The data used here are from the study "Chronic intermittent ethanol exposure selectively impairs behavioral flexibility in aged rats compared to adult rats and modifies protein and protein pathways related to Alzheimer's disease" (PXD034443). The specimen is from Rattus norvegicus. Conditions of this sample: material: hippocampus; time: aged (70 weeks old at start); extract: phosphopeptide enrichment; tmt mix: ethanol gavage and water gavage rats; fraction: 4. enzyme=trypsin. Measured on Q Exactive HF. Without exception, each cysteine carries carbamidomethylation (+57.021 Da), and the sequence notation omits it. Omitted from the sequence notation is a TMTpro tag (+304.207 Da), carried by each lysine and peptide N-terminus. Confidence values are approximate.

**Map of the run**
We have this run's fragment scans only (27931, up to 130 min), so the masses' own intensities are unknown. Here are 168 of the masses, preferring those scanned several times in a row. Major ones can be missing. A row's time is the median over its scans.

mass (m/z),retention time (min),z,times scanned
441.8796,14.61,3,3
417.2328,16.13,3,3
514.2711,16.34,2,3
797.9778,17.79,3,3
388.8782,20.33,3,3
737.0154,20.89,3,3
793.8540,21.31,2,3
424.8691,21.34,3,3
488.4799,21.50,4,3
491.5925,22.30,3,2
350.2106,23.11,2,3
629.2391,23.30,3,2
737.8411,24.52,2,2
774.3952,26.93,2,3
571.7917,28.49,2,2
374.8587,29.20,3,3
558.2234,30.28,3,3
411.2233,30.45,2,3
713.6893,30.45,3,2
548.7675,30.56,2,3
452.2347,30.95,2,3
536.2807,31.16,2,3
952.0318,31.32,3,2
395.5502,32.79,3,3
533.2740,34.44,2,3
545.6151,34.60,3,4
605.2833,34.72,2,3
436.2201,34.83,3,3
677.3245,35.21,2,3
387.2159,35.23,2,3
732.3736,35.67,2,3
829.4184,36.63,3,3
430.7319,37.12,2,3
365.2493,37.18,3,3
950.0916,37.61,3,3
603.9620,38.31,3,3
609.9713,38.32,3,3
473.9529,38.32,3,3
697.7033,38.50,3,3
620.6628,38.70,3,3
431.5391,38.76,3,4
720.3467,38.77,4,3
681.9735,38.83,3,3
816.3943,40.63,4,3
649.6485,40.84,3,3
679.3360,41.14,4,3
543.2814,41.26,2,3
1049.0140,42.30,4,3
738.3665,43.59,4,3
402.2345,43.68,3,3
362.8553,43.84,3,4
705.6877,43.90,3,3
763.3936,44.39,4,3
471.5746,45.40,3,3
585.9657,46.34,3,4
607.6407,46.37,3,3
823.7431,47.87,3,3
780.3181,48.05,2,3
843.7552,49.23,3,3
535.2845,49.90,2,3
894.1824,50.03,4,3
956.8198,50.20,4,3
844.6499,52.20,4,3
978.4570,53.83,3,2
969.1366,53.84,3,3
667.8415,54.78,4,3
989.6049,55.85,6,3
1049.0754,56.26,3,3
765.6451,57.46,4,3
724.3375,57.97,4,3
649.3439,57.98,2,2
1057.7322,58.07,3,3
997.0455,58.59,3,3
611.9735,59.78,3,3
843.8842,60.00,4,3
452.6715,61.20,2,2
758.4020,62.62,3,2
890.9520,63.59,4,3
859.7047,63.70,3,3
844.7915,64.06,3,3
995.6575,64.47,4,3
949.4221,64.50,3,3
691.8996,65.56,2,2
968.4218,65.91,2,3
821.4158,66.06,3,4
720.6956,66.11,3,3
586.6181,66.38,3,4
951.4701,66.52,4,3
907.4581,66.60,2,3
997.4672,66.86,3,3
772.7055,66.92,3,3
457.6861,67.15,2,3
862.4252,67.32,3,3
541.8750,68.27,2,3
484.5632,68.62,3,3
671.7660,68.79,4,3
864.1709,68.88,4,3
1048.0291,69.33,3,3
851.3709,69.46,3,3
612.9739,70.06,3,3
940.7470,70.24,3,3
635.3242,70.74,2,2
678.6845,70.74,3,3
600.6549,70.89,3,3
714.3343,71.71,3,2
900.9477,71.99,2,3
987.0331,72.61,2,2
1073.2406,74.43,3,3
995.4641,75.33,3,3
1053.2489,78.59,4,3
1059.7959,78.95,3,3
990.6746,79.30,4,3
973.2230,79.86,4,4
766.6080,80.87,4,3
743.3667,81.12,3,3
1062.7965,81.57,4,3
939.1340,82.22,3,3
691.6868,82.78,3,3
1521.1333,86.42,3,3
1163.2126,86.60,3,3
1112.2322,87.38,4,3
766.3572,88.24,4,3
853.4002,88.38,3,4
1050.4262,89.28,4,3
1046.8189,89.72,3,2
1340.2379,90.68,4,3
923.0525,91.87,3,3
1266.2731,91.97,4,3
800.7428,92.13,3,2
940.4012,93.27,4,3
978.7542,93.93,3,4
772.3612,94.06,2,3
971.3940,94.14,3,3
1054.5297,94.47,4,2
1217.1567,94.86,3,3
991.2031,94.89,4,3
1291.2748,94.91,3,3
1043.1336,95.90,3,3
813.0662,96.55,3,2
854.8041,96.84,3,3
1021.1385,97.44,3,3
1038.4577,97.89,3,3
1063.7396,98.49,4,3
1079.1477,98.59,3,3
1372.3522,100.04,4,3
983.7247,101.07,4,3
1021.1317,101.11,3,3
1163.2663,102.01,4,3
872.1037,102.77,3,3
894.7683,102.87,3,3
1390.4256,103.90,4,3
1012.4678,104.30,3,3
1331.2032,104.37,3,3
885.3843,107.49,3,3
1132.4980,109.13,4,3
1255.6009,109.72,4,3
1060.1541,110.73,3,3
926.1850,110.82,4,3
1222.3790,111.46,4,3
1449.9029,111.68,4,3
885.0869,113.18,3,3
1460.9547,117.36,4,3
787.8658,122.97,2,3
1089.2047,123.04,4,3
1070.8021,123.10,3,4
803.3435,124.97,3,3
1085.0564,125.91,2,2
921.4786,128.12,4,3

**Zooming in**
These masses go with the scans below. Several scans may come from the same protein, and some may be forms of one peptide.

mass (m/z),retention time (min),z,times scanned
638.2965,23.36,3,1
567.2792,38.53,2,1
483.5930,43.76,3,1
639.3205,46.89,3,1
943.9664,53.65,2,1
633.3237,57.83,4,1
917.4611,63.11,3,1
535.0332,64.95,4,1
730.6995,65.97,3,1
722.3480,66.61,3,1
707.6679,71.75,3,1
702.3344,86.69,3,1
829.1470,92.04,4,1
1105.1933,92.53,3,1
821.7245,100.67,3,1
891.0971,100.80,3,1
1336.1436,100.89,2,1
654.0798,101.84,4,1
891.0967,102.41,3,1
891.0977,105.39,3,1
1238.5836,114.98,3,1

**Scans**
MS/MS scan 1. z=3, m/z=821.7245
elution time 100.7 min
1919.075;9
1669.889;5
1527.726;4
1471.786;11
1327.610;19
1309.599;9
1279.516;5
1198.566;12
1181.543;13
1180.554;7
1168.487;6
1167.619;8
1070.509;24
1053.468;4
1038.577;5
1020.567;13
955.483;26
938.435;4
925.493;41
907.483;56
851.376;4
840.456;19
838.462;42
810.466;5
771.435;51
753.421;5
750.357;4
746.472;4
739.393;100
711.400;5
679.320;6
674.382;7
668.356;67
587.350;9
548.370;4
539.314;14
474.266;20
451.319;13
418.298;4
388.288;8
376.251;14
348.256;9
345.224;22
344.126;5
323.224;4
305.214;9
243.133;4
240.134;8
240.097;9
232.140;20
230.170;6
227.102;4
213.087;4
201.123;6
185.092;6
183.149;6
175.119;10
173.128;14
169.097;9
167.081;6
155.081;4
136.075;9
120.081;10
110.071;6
Likeliest peptide: AYEAVSIEQDDS(+79.97)PSLELGR
P(correct): 99%
From: Leucine-rich repeat transmembrane neuronal protein 4 (Lrrtm4, B4F7C5)
Peaks accounted for:
immonium Y 136.075
int PS-H2O 167.081
int SI-CO 173.128
y(1) 175.119
int PS 185.092
int SI 201.123
y(2) 232.140
int IE 243.133
tag ion 305.214
y(3) 345.224
a(1) 348.256
b(1) 376.251
y(4) 474.266
b(2) 539.314
y(5) 587.350
b(3) 668.356
y(6) 674.382
a(4) 711.400
b(4) 739.393
y(7)-H2O 753.421
y(7) 771.435
a(5) 810.466
b(5) 838.462
y(8)-H3PO4 840.456
b(6)-H2O 907.483
b(6) 925.493
y(8) 938.435
y(9)-H3PO4 955.483
b(7)-H2O 1020.567
b(7) 1038.577
y(9) 1053.468
y(10)-H3PO4 1070.509
b(8) 1167.619
y(10) 1168.487
y(11)-H3PO4 1198.566
y(11)-NH3 1279.516
y(12)-H3PO4 1327.610
y(14)-H3PO4 1527.726

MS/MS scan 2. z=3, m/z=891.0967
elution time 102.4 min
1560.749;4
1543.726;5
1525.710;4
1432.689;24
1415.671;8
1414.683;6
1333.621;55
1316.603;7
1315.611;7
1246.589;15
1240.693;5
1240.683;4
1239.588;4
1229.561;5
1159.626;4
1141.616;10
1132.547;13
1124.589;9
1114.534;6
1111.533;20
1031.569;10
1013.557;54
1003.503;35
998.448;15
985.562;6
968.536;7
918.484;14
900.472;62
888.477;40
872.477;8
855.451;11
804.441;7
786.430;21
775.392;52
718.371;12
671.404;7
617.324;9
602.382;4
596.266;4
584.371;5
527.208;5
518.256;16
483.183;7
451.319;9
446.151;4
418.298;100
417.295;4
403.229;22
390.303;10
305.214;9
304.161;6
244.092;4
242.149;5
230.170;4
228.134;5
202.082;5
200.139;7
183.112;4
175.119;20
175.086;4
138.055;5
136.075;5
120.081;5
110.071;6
Likeliest peptide: LPSS(+79.97)DNLQVSNEDLGTVDVER
P(correct): 95%
From: Muscarinic acetylcholine receptor M3 (Chrm3, P08483)
Peaks accounted for:
y(1) 175.119
int NL-CO 200.139
int SN 202.082
int NL 228.134
int LQ 242.149
int NE 244.092
y(2) 304.161
tag ion 305.214
a(1) 390.303
y(3) 403.229
b(1) 418.298
int SNED 446.151
y(4) 518.256
b(3)-H2O 584.371
b(3) 602.382
y(5) 617.324
b(4)-H3PO4 671.404
y(6) 718.371
y(7) 775.392
b(5)-H3PO4 786.430
y(8) 888.477
b(6)-H3PO4 900.472
b(6) 998.448
y(9) 1003.503
b(7)-H3PO4 1013.557
b(7) 1111.533
y(10)-H2O 1114.534
y(10) 1132.547
b(8)-H3PO4 1141.616
y(11)-NH3 1229.561
b(8) 1239.588
b(9)-H3PO4 1240.683
y(11) 1246.589
y(12)-H2O 1315.611
y(12)-NH3 1316.603
y(12) 1333.621
y(13)-H2O 1414.683
y(13)-NH3 1415.671
y(13) 1432.689
y(14)-NH3 1543.726
y(14) 1560.749

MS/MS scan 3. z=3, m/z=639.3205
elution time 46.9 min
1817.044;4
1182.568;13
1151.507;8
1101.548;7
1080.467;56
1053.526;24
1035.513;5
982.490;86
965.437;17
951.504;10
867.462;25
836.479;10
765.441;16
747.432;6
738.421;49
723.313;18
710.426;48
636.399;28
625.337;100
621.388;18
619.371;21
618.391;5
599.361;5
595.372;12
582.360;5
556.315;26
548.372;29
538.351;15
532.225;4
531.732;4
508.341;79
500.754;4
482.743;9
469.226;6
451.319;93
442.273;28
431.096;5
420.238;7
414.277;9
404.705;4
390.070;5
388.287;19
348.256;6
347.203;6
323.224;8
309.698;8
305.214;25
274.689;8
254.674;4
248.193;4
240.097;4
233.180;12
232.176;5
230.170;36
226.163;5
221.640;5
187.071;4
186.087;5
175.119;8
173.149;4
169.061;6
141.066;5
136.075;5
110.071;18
Likeliest peptide: HNS(+79.97)LEDAEQGK
P(correct): 99%
From: Potassium channel tetramerization domain containing 4 (Kctd4, D3ZXL9)
Peaks accounted for:
immonium H 110.071
int QG 186.087
int DA 187.071
b(1)++ 221.640
y(1)++ 226.163
y(2)++ 254.674
tag ion 305.214
a(1) 414.277
b(1) 442.273
y(1) 451.319
y(2) 508.341
b(6)-H2O++ 531.732
b(6)-NH3++ 532.225
b(2) 556.315
y(3)-H2O 618.391
y(3)-NH3 619.371
b(3)-H3PO4 625.337
y(3) 636.399
b(3) 723.313
b(4)-H3PO4 738.421
y(4)-H2O 747.432
y(4) 765.441
y(5) 836.479
b(5)-H3PO4 867.462
y(6) 951.504
b(5) 965.437
b(6)-H3PO4 982.490
b(7)-H3PO4 1053.526
b(6) 1080.467
b(7) 1151.507
b(8)-H3PO4 1182.568

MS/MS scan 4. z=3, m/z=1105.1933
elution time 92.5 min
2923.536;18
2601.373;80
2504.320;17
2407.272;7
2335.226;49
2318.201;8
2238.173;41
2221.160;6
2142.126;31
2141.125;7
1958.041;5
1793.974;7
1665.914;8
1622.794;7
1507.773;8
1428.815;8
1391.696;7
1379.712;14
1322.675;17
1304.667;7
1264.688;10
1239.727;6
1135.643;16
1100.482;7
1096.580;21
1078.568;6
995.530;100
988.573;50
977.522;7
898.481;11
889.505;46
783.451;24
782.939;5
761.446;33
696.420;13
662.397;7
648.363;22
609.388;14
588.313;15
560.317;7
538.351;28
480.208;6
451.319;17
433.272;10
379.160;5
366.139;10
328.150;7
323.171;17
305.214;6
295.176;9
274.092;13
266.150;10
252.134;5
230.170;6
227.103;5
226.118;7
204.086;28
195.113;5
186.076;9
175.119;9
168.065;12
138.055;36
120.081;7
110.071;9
Likeliest peptide: QSQIQVFEDGADTTS(+79.97)PETPDSSASK
P(correct): 95%
From: Dynactin subunit 1 (Dctn1, P28023)
Peaks accounted for:
immonium F 120.081
int PE 227.103
tag ion 305.214
int PET 328.150
b(1) 433.272
y(1) 451.319
y(2) 538.351
y(3) 609.388
b(3) 648.363
y(4) 696.420
b(4) 761.446
y(5) 783.451
b(5) 889.505
y(6) 898.481
y(7)-H2O 977.522
b(6) 988.573
y(7) 995.530
y(8)-H2O 1078.568
y(8) 1096.580
b(7) 1135.643
b(8) 1264.688
y(10)-H2O 1304.667
y(10) 1322.675
b(9) 1379.712
y(11)-H3PO4 1391.696
b(11) 1507.773
b(12) 1622.794

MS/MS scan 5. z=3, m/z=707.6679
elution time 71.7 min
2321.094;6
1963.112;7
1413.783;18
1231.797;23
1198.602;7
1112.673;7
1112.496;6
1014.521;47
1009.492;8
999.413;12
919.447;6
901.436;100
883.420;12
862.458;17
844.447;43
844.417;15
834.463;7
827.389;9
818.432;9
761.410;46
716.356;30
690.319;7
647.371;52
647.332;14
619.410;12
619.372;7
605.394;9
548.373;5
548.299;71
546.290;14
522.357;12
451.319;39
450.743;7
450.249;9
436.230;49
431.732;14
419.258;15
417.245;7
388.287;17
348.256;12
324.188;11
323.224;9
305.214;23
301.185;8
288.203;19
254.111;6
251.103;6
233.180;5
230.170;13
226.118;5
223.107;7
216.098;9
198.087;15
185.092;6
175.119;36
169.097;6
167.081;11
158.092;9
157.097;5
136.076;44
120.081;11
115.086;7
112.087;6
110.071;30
Likeliest peptide: NEVNTM(+15.99)LGQS(+79.97)TEELR
P(correct): 98%
From: Apolipoprotein E (Apoe, P02650)
Peaks accounted for:
immonium R-NH3 112.087
y(1)-NH3 158.092
y(1) 175.119
int NT-H2O 198.087
int NT 216.098
y(2) 288.203
tag ion 305.214
y(3) 417.245
b(1) 419.258
y(4) 546.290
b(2) 548.299
a(3) 619.372
y(5) 647.332
b(3) 647.371
y(6)-H3PO4 716.356
b(4) 761.410
a(5) 834.463
y(7)-H3PO4 844.417
b(5)-H2O 844.447
b(5) 862.458
y(8)-H3PO4 901.436
y(8) 999.413
b(6) 1009.492
y(9)-H3PO4 1014.521
y(9) 1112.496

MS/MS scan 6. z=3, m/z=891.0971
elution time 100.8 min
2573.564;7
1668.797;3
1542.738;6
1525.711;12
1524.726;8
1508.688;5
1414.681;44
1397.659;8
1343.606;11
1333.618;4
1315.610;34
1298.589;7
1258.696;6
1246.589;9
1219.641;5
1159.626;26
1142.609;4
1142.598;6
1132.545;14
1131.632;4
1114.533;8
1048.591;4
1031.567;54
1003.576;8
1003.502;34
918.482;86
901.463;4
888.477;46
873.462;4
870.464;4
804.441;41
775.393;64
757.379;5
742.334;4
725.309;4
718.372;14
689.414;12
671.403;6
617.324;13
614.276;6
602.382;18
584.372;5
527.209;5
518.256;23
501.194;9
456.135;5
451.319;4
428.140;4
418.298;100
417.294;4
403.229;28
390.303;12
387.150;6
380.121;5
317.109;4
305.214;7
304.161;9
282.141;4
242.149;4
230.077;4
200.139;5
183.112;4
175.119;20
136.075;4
Same precursor as scan 2, but 2 min earlier. A modification may sit on another residue here, which would move the fragments between the two sites. Recurring here: that scan's y(4), y(5), y(6), y(7), y(8), y(9), y(10) and y(11).
Likeliest peptide: LPSSDNLQVS(+79.97)NEDLGTVDVER
P(correct): 99%
From: Muscarinic acetylcholine receptor M3 (Chrm3, P08483)
Peaks accounted for:
y(1) 175.119
int DN 230.077
int LQ 242.149
y(2) 304.161
tag ion 305.214
int SDN 317.109
int PSSD 387.150
a(1) 390.303
y(3) 403.229
b(1) 418.298
int PSSDN 501.194
y(4) 518.256
b(3)-H2O 584.372
b(3) 602.382
int PSSDNL 614.276
y(5) 617.324
b(4)-H2O 671.403
b(4) 689.414
y(6) 718.372
y(7)-H2O 757.379
y(7) 775.393
b(5) 804.441
y(8)-H2O 870.464
y(8) 888.477
b(6)-NH3 901.463
b(6) 918.482
y(9) 1003.502
a(7) 1003.576
b(7) 1031.567
y(10)-H2O 1114.533
a(8) 1131.632
y(10) 1132.545
b(8)-NH3 1142.598
b(8) 1159.626
y(11) 1246.589
b(9) 1258.696
y(12)-H3PO4 1315.610
y(13)-H3PO4 1414.681
y(14)-H3PO4 1542.738

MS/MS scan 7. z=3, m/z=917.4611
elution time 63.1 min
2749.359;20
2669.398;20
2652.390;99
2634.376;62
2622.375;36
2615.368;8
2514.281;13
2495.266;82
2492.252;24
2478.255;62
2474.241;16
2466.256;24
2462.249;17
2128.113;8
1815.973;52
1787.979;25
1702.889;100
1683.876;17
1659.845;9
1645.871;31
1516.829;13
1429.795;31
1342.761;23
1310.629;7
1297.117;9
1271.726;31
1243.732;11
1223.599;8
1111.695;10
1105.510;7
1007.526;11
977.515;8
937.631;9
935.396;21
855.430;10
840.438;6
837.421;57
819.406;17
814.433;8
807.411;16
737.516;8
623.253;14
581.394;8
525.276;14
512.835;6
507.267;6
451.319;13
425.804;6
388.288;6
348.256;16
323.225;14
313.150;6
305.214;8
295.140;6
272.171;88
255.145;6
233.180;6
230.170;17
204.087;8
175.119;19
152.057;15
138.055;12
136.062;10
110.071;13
Likeliest peptide: KLSSSCASSEGLPSQPSS(+79.97)PR
P(correct): 95%
From: DNA helicase B (Helb, D4AAN8)
Peaks accounted for:
y(1) 175.119
y(2)-NH3 255.145
y(2) 272.171
int PSQ-H2O 295.140
tag ion 305.214
int PSQ 313.150
b(2)++ 425.804
b(4)++ 512.835
y(5)-H3PO4 525.276
y(5) 623.253
b(1) 737.516
b(10)-H2O++ 814.433
y(8)-H3PO4 837.421
y(8) 935.396
b(3) 937.631
y(10)-H3PO4 1007.526
y(10) 1105.510
b(5) 1111.695
y(12)-H3PO4 1223.599
a(6) 1243.732
b(6) 1271.726
y(13)-H3PO4 1310.629
b(7) 1342.761
b(8) 1429.795
b(9) 1516.829
b(10) 1645.871
b(11) 1702.889
a(12) 1787.979
b(12) 1815.973
b(15) 2128.113
b(19)-H3PO4 2478.255

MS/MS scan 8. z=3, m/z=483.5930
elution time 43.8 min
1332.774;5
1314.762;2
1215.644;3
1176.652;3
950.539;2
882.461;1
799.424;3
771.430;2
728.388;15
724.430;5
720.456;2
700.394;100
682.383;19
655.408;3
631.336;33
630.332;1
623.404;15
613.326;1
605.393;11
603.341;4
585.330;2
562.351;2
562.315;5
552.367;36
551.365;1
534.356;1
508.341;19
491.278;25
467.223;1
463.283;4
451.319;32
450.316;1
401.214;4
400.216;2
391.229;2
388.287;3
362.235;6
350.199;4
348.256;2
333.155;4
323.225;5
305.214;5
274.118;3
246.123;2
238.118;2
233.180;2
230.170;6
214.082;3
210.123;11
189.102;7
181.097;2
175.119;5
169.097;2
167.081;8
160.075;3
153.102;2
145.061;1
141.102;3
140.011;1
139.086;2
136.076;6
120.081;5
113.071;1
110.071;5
Likeliest peptide: GEAS(+79.97)PATK
P(correct): 99%
From: DNA helicase B (Helb, D4AAN8)
Peaks accounted for:
tag ion 305.214
b(1) 362.235
y(1) 451.319
a(2) 463.283
b(2) 491.278
y(2)-H2O 534.356
y(2) 552.367
b(3) 562.315
y(3)-H2O 605.393
y(3) 623.404
b(4)-H3PO4 631.336
y(4) 720.456
b(5)-H3PO4 728.388
b(6)-H3PO4 799.424

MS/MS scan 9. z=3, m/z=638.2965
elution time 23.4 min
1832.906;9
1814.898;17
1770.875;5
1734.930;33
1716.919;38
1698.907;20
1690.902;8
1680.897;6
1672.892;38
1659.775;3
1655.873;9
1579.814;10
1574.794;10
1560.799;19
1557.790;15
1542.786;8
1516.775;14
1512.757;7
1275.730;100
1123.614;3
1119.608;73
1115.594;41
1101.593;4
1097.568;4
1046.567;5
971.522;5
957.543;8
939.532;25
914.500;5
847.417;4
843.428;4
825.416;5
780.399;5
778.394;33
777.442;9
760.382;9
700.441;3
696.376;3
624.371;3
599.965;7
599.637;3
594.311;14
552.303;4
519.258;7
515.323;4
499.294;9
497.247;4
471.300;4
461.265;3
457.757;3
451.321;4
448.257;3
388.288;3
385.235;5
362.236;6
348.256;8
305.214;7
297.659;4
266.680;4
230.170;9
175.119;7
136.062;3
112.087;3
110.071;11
Likeliest peptide: ARPAS(+79.97)TS(+79.97)PSPGAHGR
P(correct): 70%
Other candidates: ARPAS(+79.97)T(+79.97)SPSPGAHGR 5%; ARPAS(+79.97)TSPS(+79.97)PGAHGR 5%
Too few site-determining ions to place the modification firmly.
From: Serine/arginine repetitive matrix 3 (Srrm3, D3ZQH1)
Fragments explained for the leading candidate:
immonium H 110.071
immonium R-NH3 112.087
y(1) 175.119
b(2)++ 266.680
y(6)++ 297.659
tag ion 305.214
a(1) 348.256
b(5)-H3PO4++ 385.235
b(2)-NH3 515.323
b(7)-H3PO4++ 519.258
y(6) 594.311
b(4) 700.441
y(8)-H2O 760.382
y(8) 778.394
y(9)-H3PO4 847.417

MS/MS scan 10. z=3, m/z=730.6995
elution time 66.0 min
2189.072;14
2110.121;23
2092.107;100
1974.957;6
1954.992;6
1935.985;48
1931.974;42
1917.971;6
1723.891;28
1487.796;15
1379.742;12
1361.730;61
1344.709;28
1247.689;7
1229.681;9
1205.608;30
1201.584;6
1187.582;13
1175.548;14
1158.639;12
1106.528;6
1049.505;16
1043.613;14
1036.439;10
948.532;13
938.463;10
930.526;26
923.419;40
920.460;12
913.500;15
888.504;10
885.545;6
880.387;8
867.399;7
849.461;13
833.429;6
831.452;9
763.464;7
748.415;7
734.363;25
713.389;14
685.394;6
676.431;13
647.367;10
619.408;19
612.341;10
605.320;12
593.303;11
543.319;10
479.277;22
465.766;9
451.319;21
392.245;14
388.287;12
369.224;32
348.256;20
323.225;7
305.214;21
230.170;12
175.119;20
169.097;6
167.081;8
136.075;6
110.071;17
Likeliest peptide: GAGDEVSELPAPARS(+79.97)PPR
P(correct): 90%
From: CACN subunit beta associated regulatory protein (Cbarp, F1MAS1)
Peaks accounted for:
y(1) 175.119
tag ion 305.214
y(3) 369.224
y(9)-H3PO4++ 465.766
b(4) 605.320
b(5) 734.363
b(6) 833.429
b(7) 920.460
y(9)-H3PO4 930.526
y(10)-H3PO4 1043.613
b(8) 1049.505
y(14)-H3PO4 1487.796
b(15)-H3PO4 1723.891

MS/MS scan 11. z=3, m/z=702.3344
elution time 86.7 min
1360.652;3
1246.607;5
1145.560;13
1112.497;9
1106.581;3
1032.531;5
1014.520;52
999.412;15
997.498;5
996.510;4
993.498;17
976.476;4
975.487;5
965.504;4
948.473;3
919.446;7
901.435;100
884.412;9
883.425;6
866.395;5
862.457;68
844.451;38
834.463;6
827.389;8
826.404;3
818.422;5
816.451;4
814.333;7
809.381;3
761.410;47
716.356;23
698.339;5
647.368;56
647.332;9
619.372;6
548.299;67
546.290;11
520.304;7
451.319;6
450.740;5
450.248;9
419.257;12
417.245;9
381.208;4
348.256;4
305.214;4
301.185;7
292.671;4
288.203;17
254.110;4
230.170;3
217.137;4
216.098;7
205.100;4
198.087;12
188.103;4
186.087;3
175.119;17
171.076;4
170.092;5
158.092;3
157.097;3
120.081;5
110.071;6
Relative to scan 5, the neutral mass is about 16.00 Da lighter. Recurring here: that scan's b(5), y(1), y(2), y(3), y(4), y(5), y(8) and y(9). Moved by the same mass: scan 5's b(6) to 993.498.
Likeliest peptide: NEVNTMLGQS(+79.97)TEELR
P(correct): 95%
From: Apolipoprotein E (Apoe, P02650)
Peaks accounted for:
y(1)-NH3 158.092
y(1) 175.119
int GQ 186.087
int NT-CO 188.103
int NT-H2O 198.087
int NT 216.098
y(2) 288.203
tag ion 305.214
y(3) 417.245
b(1) 419.257
a(2) 520.304
y(4) 546.290
b(2) 548.299
a(3) 619.372
y(5) 647.332
b(3) 647.368
y(6)-H3PO4 716.356
b(4) 761.410
y(6) 814.333
a(5) 834.463
b(5)-H2O 844.451
b(5) 862.457
y(8)-H3PO4 901.435
a(6) 965.504
b(6)-H2O 975.487
b(6)-NH3 976.476
b(6) 993.498
y(8) 999.412
y(9)-H3PO4 1014.520
b(7) 1106.581
y(9) 1112.497
y(10)-H3PO4 1145.560
y(11)-H3PO4 1246.607
y(12)-H3PO4 1360.652

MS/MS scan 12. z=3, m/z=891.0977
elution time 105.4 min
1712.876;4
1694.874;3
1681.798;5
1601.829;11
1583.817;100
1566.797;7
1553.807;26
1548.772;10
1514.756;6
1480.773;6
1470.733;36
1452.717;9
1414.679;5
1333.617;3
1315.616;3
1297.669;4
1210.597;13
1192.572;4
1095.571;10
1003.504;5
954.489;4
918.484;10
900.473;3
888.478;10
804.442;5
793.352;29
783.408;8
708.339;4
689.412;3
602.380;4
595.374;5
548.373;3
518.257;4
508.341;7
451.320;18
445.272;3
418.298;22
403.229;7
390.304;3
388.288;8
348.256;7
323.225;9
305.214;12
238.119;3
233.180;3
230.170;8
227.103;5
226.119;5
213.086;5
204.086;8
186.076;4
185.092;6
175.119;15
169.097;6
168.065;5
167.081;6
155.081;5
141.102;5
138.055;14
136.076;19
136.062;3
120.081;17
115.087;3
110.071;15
Same precursor as scan 6, but 5 min later. The peaks in common include that scan's b(4), b(5), b(6), y(1), y(3), y(4), y(8) and y(9).
Likeliest peptide: LPSSDNLQVS(+79.97)NEDLGTVDVER
P(correct): 99%
From: Muscarinic acetylcholine receptor M3 (Chrm3, P08483)
Peaks accounted for:
y(1) 175.119
tag ion 305.214
a(1) 390.304
y(3) 403.229
b(1) 418.298
y(4) 518.257
b(3) 602.380
b(4) 689.412
b(5) 804.442
y(8) 888.478
b(6)-H2O 900.473
b(6) 918.484
y(9) 1003.504
y(12)-H3PO4 1315.616
y(13)-H3PO4 1414.679

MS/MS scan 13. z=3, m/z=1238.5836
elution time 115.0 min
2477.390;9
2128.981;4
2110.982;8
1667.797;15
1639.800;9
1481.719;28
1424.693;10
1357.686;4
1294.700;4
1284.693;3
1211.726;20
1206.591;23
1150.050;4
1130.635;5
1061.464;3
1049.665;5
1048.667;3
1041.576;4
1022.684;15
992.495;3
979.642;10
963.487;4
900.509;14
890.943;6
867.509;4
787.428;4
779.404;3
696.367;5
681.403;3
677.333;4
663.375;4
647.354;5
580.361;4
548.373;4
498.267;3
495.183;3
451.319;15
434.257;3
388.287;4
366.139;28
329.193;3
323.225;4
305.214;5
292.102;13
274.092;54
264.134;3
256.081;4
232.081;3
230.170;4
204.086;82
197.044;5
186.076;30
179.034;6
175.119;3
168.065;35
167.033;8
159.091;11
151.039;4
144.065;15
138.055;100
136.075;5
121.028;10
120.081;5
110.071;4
Likeliest peptide: none found

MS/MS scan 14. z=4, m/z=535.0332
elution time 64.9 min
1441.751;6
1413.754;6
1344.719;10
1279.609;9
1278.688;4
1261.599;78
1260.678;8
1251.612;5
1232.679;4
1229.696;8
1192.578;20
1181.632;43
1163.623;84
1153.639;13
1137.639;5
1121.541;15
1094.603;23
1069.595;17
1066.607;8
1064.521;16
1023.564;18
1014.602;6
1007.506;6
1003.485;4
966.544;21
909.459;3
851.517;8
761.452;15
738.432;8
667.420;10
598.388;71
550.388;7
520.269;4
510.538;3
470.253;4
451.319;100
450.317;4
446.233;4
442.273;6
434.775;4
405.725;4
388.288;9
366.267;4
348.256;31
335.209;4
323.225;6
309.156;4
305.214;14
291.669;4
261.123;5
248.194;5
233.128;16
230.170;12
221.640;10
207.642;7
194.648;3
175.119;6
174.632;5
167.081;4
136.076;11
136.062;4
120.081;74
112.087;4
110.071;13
Likeliest peptide: RHAS(+79.97)LDGASPYFK
P(correct): 95%
From: CACN subunit beta associated regulatory protein (Cbarp, F1MAS1)
Peaks accounted for:
immonium H 110.071
immonium R-NH3 112.087
immonium F 120.081
immonium Y 136.076
int PY-CO 233.128
int PY 261.123
tag ion 305.214
b(3)++ 335.209
y(1) 451.319
precursor-H3PO4++++ 510.538
y(2) 598.388
b(4)-H3PO4 738.432
y(3) 761.452
b(5)-H3PO4 851.517
b(6)-H3PO4 966.544
b(7)-H3PO4 1023.564
b(6) 1064.521
b(8)-H3PO4 1094.603
b(7) 1121.541
b(9)-H3PO4 1181.632
b(8) 1192.578
a(9) 1251.612
b(9)-H2O 1261.599
b(10)-H3PO4 1278.688
b(9) 1279.609
b(11)-H3PO4 1441.751

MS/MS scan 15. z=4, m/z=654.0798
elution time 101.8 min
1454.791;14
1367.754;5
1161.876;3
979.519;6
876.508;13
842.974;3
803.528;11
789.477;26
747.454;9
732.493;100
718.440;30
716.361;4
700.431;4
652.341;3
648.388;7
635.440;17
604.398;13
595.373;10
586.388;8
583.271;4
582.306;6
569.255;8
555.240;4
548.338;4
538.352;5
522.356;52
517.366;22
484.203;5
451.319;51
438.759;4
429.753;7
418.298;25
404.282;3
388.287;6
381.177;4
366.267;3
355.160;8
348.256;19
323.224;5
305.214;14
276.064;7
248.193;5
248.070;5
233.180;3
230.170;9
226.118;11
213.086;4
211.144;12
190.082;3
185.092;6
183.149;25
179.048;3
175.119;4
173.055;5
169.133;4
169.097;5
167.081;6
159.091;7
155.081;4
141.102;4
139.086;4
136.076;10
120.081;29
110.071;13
Likeliest peptide: unidentified

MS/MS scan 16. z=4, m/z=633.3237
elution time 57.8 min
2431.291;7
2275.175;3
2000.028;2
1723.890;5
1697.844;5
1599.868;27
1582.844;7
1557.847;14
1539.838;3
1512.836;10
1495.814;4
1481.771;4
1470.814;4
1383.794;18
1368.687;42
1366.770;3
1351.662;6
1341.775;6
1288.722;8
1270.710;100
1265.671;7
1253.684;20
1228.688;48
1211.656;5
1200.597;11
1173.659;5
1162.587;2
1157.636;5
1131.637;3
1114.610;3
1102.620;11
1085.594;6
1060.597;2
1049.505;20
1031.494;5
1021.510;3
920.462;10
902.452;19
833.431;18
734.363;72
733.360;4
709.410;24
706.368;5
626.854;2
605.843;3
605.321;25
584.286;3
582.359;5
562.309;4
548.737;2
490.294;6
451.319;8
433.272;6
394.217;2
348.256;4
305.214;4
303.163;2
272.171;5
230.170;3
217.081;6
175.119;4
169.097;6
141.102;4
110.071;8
Against scan 10, the neutral mass is about 340.19 Da heavier. The peaks in common include that scan's b(4), b(5), b(6), b(7), b(8) and y(1). Shifted by that mass: that scan's y(3) to 709.410 (y(6) here).
Likeliest peptide: GAGDEVSELPAPARS(+79.97)PPRSPR
P(correct): 95%
From: CACN subunit beta associated regulatory protein (Cbarp, F1MAS1)
Peaks accounted for:
int PA-CO 141.102
int PA 169.097
y(1) 175.119
int SE 217.081
y(2) 272.171
tag ion 305.214
b(2) 433.272
b(3) 490.294
b(4) 605.321
a(5) 706.368
y(6) 709.410
b(5) 734.363
b(6) 833.431
b(7)-H2O 902.452
b(7) 920.462
a(8) 1021.510
b(8)-H2O 1031.494
b(8) 1049.505
y(10)-H3PO4 1102.620
b(9) 1162.587
y(11)-H3PO4 1173.659
y(10) 1200.597
y(12)-H3PO4 1270.710
y(12)-NH3 1351.662
y(12) 1368.687
y(13)-H3PO4 1383.794
y(13) 1481.771
y(14)-H3PO4 1512.836
y(15)-H3PO4 1599.868
y(15) 1697.844
b(15)-H3PO4 1723.890
y(19)-H3PO4 2000.028

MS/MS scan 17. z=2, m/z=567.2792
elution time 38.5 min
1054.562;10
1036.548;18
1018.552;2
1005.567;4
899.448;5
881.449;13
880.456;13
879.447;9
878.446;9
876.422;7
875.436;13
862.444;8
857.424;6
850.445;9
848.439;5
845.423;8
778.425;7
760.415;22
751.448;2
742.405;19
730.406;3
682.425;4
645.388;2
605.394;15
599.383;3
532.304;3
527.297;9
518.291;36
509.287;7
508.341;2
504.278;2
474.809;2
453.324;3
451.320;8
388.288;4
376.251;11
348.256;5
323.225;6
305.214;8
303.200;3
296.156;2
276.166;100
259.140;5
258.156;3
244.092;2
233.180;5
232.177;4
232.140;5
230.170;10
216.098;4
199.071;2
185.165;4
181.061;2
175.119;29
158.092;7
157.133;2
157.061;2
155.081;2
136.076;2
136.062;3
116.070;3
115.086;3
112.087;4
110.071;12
Likeliest peptide: ASS(+79.97)LDTR
P(correct): 55%
Other candidates: AS(+79.97)SLDTR 40%
Too few site-determining ions to place the modification firmly.
From: CACN subunit beta associated regulatory protein (Cbarp, F1MAS1)
Fragments explained for the leading candidate:
immonium R-NH3 112.087
y(1)-NH3 158.092
y(1) 175.119
y(2)-H2O 258.156
y(2)-NH3 259.140
y(2) 276.166
tag ion 305.214
a(1) 348.256
b(1) 376.251
y(4) 504.278
precursor-H3PO4++ 518.291
b(3)-H3PO4 532.304
b(4)-H3PO4 645.388
b(5)-H3PO4 760.415

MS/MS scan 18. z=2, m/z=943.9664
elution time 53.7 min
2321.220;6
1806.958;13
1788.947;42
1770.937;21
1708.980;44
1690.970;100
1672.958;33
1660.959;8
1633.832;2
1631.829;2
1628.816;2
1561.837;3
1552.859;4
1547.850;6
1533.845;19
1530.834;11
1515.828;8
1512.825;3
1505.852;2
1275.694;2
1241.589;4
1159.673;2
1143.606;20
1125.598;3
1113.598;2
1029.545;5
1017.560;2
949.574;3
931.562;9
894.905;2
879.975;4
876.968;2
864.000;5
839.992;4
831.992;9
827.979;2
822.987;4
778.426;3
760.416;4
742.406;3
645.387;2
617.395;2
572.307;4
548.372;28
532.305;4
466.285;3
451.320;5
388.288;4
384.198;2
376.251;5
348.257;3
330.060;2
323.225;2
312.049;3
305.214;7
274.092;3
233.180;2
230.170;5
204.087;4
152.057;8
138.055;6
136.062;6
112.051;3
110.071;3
Likeliest peptide: ASS(+79.97)LDTRGS(+79.97)PK
P(correct): 45%
Other candidates: AS(+79.97)SLDTRGS(+79.97)PK 40%
Too few site-determining ions to place the modification firmly.
From: CACN subunit beta associated regulatory protein (Cbarp, F1MAS1)
Fragments explained for the leading candidate:
tag ion 305.214
a(1) 348.257
b(1) 376.251
y(1) 451.320
y(6)-H3PO4++ 466.285
b(3)-H3PO4 532.305
y(2) 548.372
y(3)-H3PO4 617.395
b(4)-H3PO4 645.387
b(5)-H3PO4 760.416
y(6)-H3PO4 931.562
b(7)-H3PO4 1017.560
y(6) 1029.545
y(8)-H3PO4 1159.673
b(9)-H3PO4 1241.589

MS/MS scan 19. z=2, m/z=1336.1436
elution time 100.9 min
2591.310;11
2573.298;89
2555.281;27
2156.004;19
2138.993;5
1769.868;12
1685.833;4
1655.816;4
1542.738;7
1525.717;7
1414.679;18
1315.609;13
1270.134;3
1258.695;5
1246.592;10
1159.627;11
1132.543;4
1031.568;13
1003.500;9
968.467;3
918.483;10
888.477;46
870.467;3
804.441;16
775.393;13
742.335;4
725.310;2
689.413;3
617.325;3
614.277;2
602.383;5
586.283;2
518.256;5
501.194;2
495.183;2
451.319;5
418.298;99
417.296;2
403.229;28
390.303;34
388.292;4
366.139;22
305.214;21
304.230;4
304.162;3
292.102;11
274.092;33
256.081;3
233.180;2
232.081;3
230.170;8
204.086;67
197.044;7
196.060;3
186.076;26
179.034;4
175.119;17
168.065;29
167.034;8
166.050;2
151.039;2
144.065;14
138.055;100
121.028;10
The same neutral mass as scan 12, at another charge, but 4 min earlier. Recurring here: that scan's b(4), b(5), b(6), y(1), y(3), y(4), y(8) and y(9).
Likeliest peptide: LPSSDNLQVS(+79.97)NEDLGTVDVER
P(correct): 99%
From: Muscarinic acetylcholine receptor M3 (Chrm3, P08483)
Peaks accounted for:
y(1) 175.119
y(2) 304.162
tag ion 305.214
a(1) 390.303
y(3) 403.229
b(1) 418.298
int PSSDN 501.194
y(4) 518.256
b(3) 602.383
int PSSDNL 614.277
y(5) 617.325
b(4) 689.413
y(7) 775.393
b(5) 804.441
y(8)-H2O 870.467
y(8) 888.477
b(6) 918.483
y(9) 1003.500
b(7) 1031.568
y(10) 1132.543
b(8) 1159.627
y(11) 1246.592
b(9) 1258.695
y(12)-H3PO4 1315.609
y(13)-H3PO4 1414.679
y(14)-H3PO4 1542.738
y(15)-H3PO4 1655.816
b(13)-H3PO4 1685.833
y(16)-H3PO4 1769.868
y(20)-H3PO4 2156.004

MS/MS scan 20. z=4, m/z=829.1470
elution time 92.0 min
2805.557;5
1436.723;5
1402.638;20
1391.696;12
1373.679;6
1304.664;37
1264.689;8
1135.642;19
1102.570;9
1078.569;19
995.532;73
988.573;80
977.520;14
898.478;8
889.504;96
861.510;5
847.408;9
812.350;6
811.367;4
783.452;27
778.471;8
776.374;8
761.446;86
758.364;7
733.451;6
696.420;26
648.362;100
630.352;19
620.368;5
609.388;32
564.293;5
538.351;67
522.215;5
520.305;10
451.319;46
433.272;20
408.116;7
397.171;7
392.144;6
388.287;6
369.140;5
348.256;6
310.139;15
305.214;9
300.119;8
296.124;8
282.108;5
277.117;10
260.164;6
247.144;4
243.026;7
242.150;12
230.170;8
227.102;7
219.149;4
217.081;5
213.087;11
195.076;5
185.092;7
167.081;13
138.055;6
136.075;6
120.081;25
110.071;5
The same neutral mass as scan 4, at another charge and at about the same time. A modification may sit on another residue here, which would move the fragments between the two sites. Recurring here: scan 4's b(8), y(1), y(2), y(3), y(4), y(5), y(6) and y(7).
Likeliest peptide: QSQIQVFEDGADTTSPET(+79.97)PDSSASK
P(correct): 98%
From: Dynactin subunit 1 (Dctn1, P28023)
Peaks accounted for:
immonium F 120.081
int SP-H2O 167.081
int SP 185.092
int PD 213.087
int DT 217.081
int VF-CO 219.149
int PE 227.102
int QI 242.150
int VF 247.144
int FE 277.117
int PDS-H2O 282.108
int PDS 300.119
tag ion 305.214
int FED 392.144
int PET(+79.97) 408.116
b(1) 433.272
y(1) 451.319
b(2) 520.305
y(2) 538.351
y(3) 609.388
a(3) 620.368
b(3)-H2O 630.352
b(3) 648.362
y(4) 696.420
a(4) 733.451
b(4) 761.446
y(5) 783.452
a(5) 861.510
b(5) 889.504
y(6) 898.478
y(7)-H2O 977.520
b(6) 988.573
y(7) 995.532
y(8)-H3PO4 1078.569
b(7) 1135.642
b(8) 1264.689
y(10)-H3PO4 1304.664
y(11)-H3PO4 1391.696
y(10) 1402.638
b(10) 1436.723

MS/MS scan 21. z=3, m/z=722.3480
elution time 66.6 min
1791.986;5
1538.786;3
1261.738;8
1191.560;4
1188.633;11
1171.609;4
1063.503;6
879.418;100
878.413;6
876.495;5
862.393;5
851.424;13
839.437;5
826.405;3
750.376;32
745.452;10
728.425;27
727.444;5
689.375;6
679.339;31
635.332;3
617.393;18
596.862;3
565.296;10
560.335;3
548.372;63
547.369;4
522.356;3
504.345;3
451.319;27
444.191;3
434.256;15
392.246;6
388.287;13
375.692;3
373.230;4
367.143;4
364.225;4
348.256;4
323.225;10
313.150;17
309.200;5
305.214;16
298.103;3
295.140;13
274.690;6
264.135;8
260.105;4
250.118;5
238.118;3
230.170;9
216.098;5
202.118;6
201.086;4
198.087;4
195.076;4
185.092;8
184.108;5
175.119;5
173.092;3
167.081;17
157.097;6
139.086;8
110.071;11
Likeliest peptide: EMNAEPSQMQS(+79.97)PK
P(correct): 99%
From: Partitioning defective 3 homolog (Pard3, Q9Z340)
Peaks accounted for:
int PS-CO 157.097
int PS-H2O 167.081
int AE-CO 173.092
int PS 185.092
int SQ-H2O 198.087
int AE 201.086
int SQ 216.098
int QM 260.105
y(2)++ 274.690
int PSQ-H2O 295.140
tag ion 305.214
y(3)-H3PO4++ 309.200
int PSQ 313.150
y(4)-H3PO4++ 373.230
b(1) 434.256
int PSQM 444.191
y(1) 451.319
y(2) 548.372
b(2) 565.296
y(3)-H3PO4 617.393
b(3) 679.339
y(4)-H3PO4 745.452
b(4) 750.376
y(4)-NH3 826.405
a(5) 851.424
b(5)-NH3 862.393
y(5)-H3PO4 876.495
b(5) 879.418
b(7) 1063.503
y(8)-H3PO4 1188.633
b(8) 1191.560

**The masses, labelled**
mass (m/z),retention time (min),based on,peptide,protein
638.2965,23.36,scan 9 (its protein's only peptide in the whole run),ARPAS(+79.97)TS(+79.97)PSPGAHGR (site uncertain),Srrm3 (rests on one peptide)
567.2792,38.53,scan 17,ASS(+79.97)LDTR (site uncertain),Cbarp
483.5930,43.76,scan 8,GEAS(+79.97)PATK,Helb
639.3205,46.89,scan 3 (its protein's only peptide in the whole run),HNS(+79.97)LEDAEQGK,Kctd4 (rests on one peptide)
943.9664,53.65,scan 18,ASS(+79.97)LDTRGS(+79.97)PK (site uncertain),Cbarp
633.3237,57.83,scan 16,GAGDEVSELPAPARS(+79.97)PPRSPR,Cbarp
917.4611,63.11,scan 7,KLSSSCASSEGLPSQPSS(+79.97)PR,Helb
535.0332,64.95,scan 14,RHAS(+79.97)LDGASPYFK,Cbarp
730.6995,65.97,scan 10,GAGDEVSELPAPARS(+79.97)PPR,Cbarp
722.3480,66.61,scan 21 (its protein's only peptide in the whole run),EMNAEPSQMQS(+79.97)PK,Pard3 (rests on one peptide)
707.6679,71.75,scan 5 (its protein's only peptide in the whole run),NEVNTM(+15.99)LGQS(+79.97)TEELR,Apoe (rests on one peptide)
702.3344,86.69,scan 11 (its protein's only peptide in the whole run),NEVNTMLGQS(+79.97)TEELR,Apoe (rests on one peptide)
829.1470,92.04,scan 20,QSQIQVFEDGADTTSPET(+79.97)PDSSASK,Dctn1
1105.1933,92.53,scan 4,QSQIQVFEDGADTTS(+79.97)PETPDSSASK,Dctn1
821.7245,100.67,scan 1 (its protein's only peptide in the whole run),AYEAVSIEQDDS(+79.97)PSLELGR,Lrrtm4 (rests on one peptide)
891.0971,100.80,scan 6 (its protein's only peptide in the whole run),LPSSDNLQVS(+79.97)NEDLGTVDVER,Chrm3 (rests on one peptide)
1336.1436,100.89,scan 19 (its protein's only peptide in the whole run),LPSSDNLQVS(+79.97)NEDLGTVDVER,Chrm3 (rests on one peptide)
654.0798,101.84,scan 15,no label,-
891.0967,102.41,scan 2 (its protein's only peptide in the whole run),LPSS(+79.97)DNLQVSNEDLGTVDVER,Chrm3 (rests on one peptide)
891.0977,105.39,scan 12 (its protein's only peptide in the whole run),LPSSDNLQVS(+79.97)NEDLGTVDVER,Chrm3 (rests on one peptide)
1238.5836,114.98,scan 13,no label,-

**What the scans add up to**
- Scans 7 and 8: 2 peptides of DNA helicase B (Helb, D4AAN8). These scans cover residues 931-950 and 979-986 of its 1087 residues.
- Scans 10, 14, 16, 17 and 18: 5 peptides of CACN subunit beta associated regulatory protein (Cbarp, F1MAS1). These scans cover residues 289-301, 313-323 and 508-528 of its 700 residues.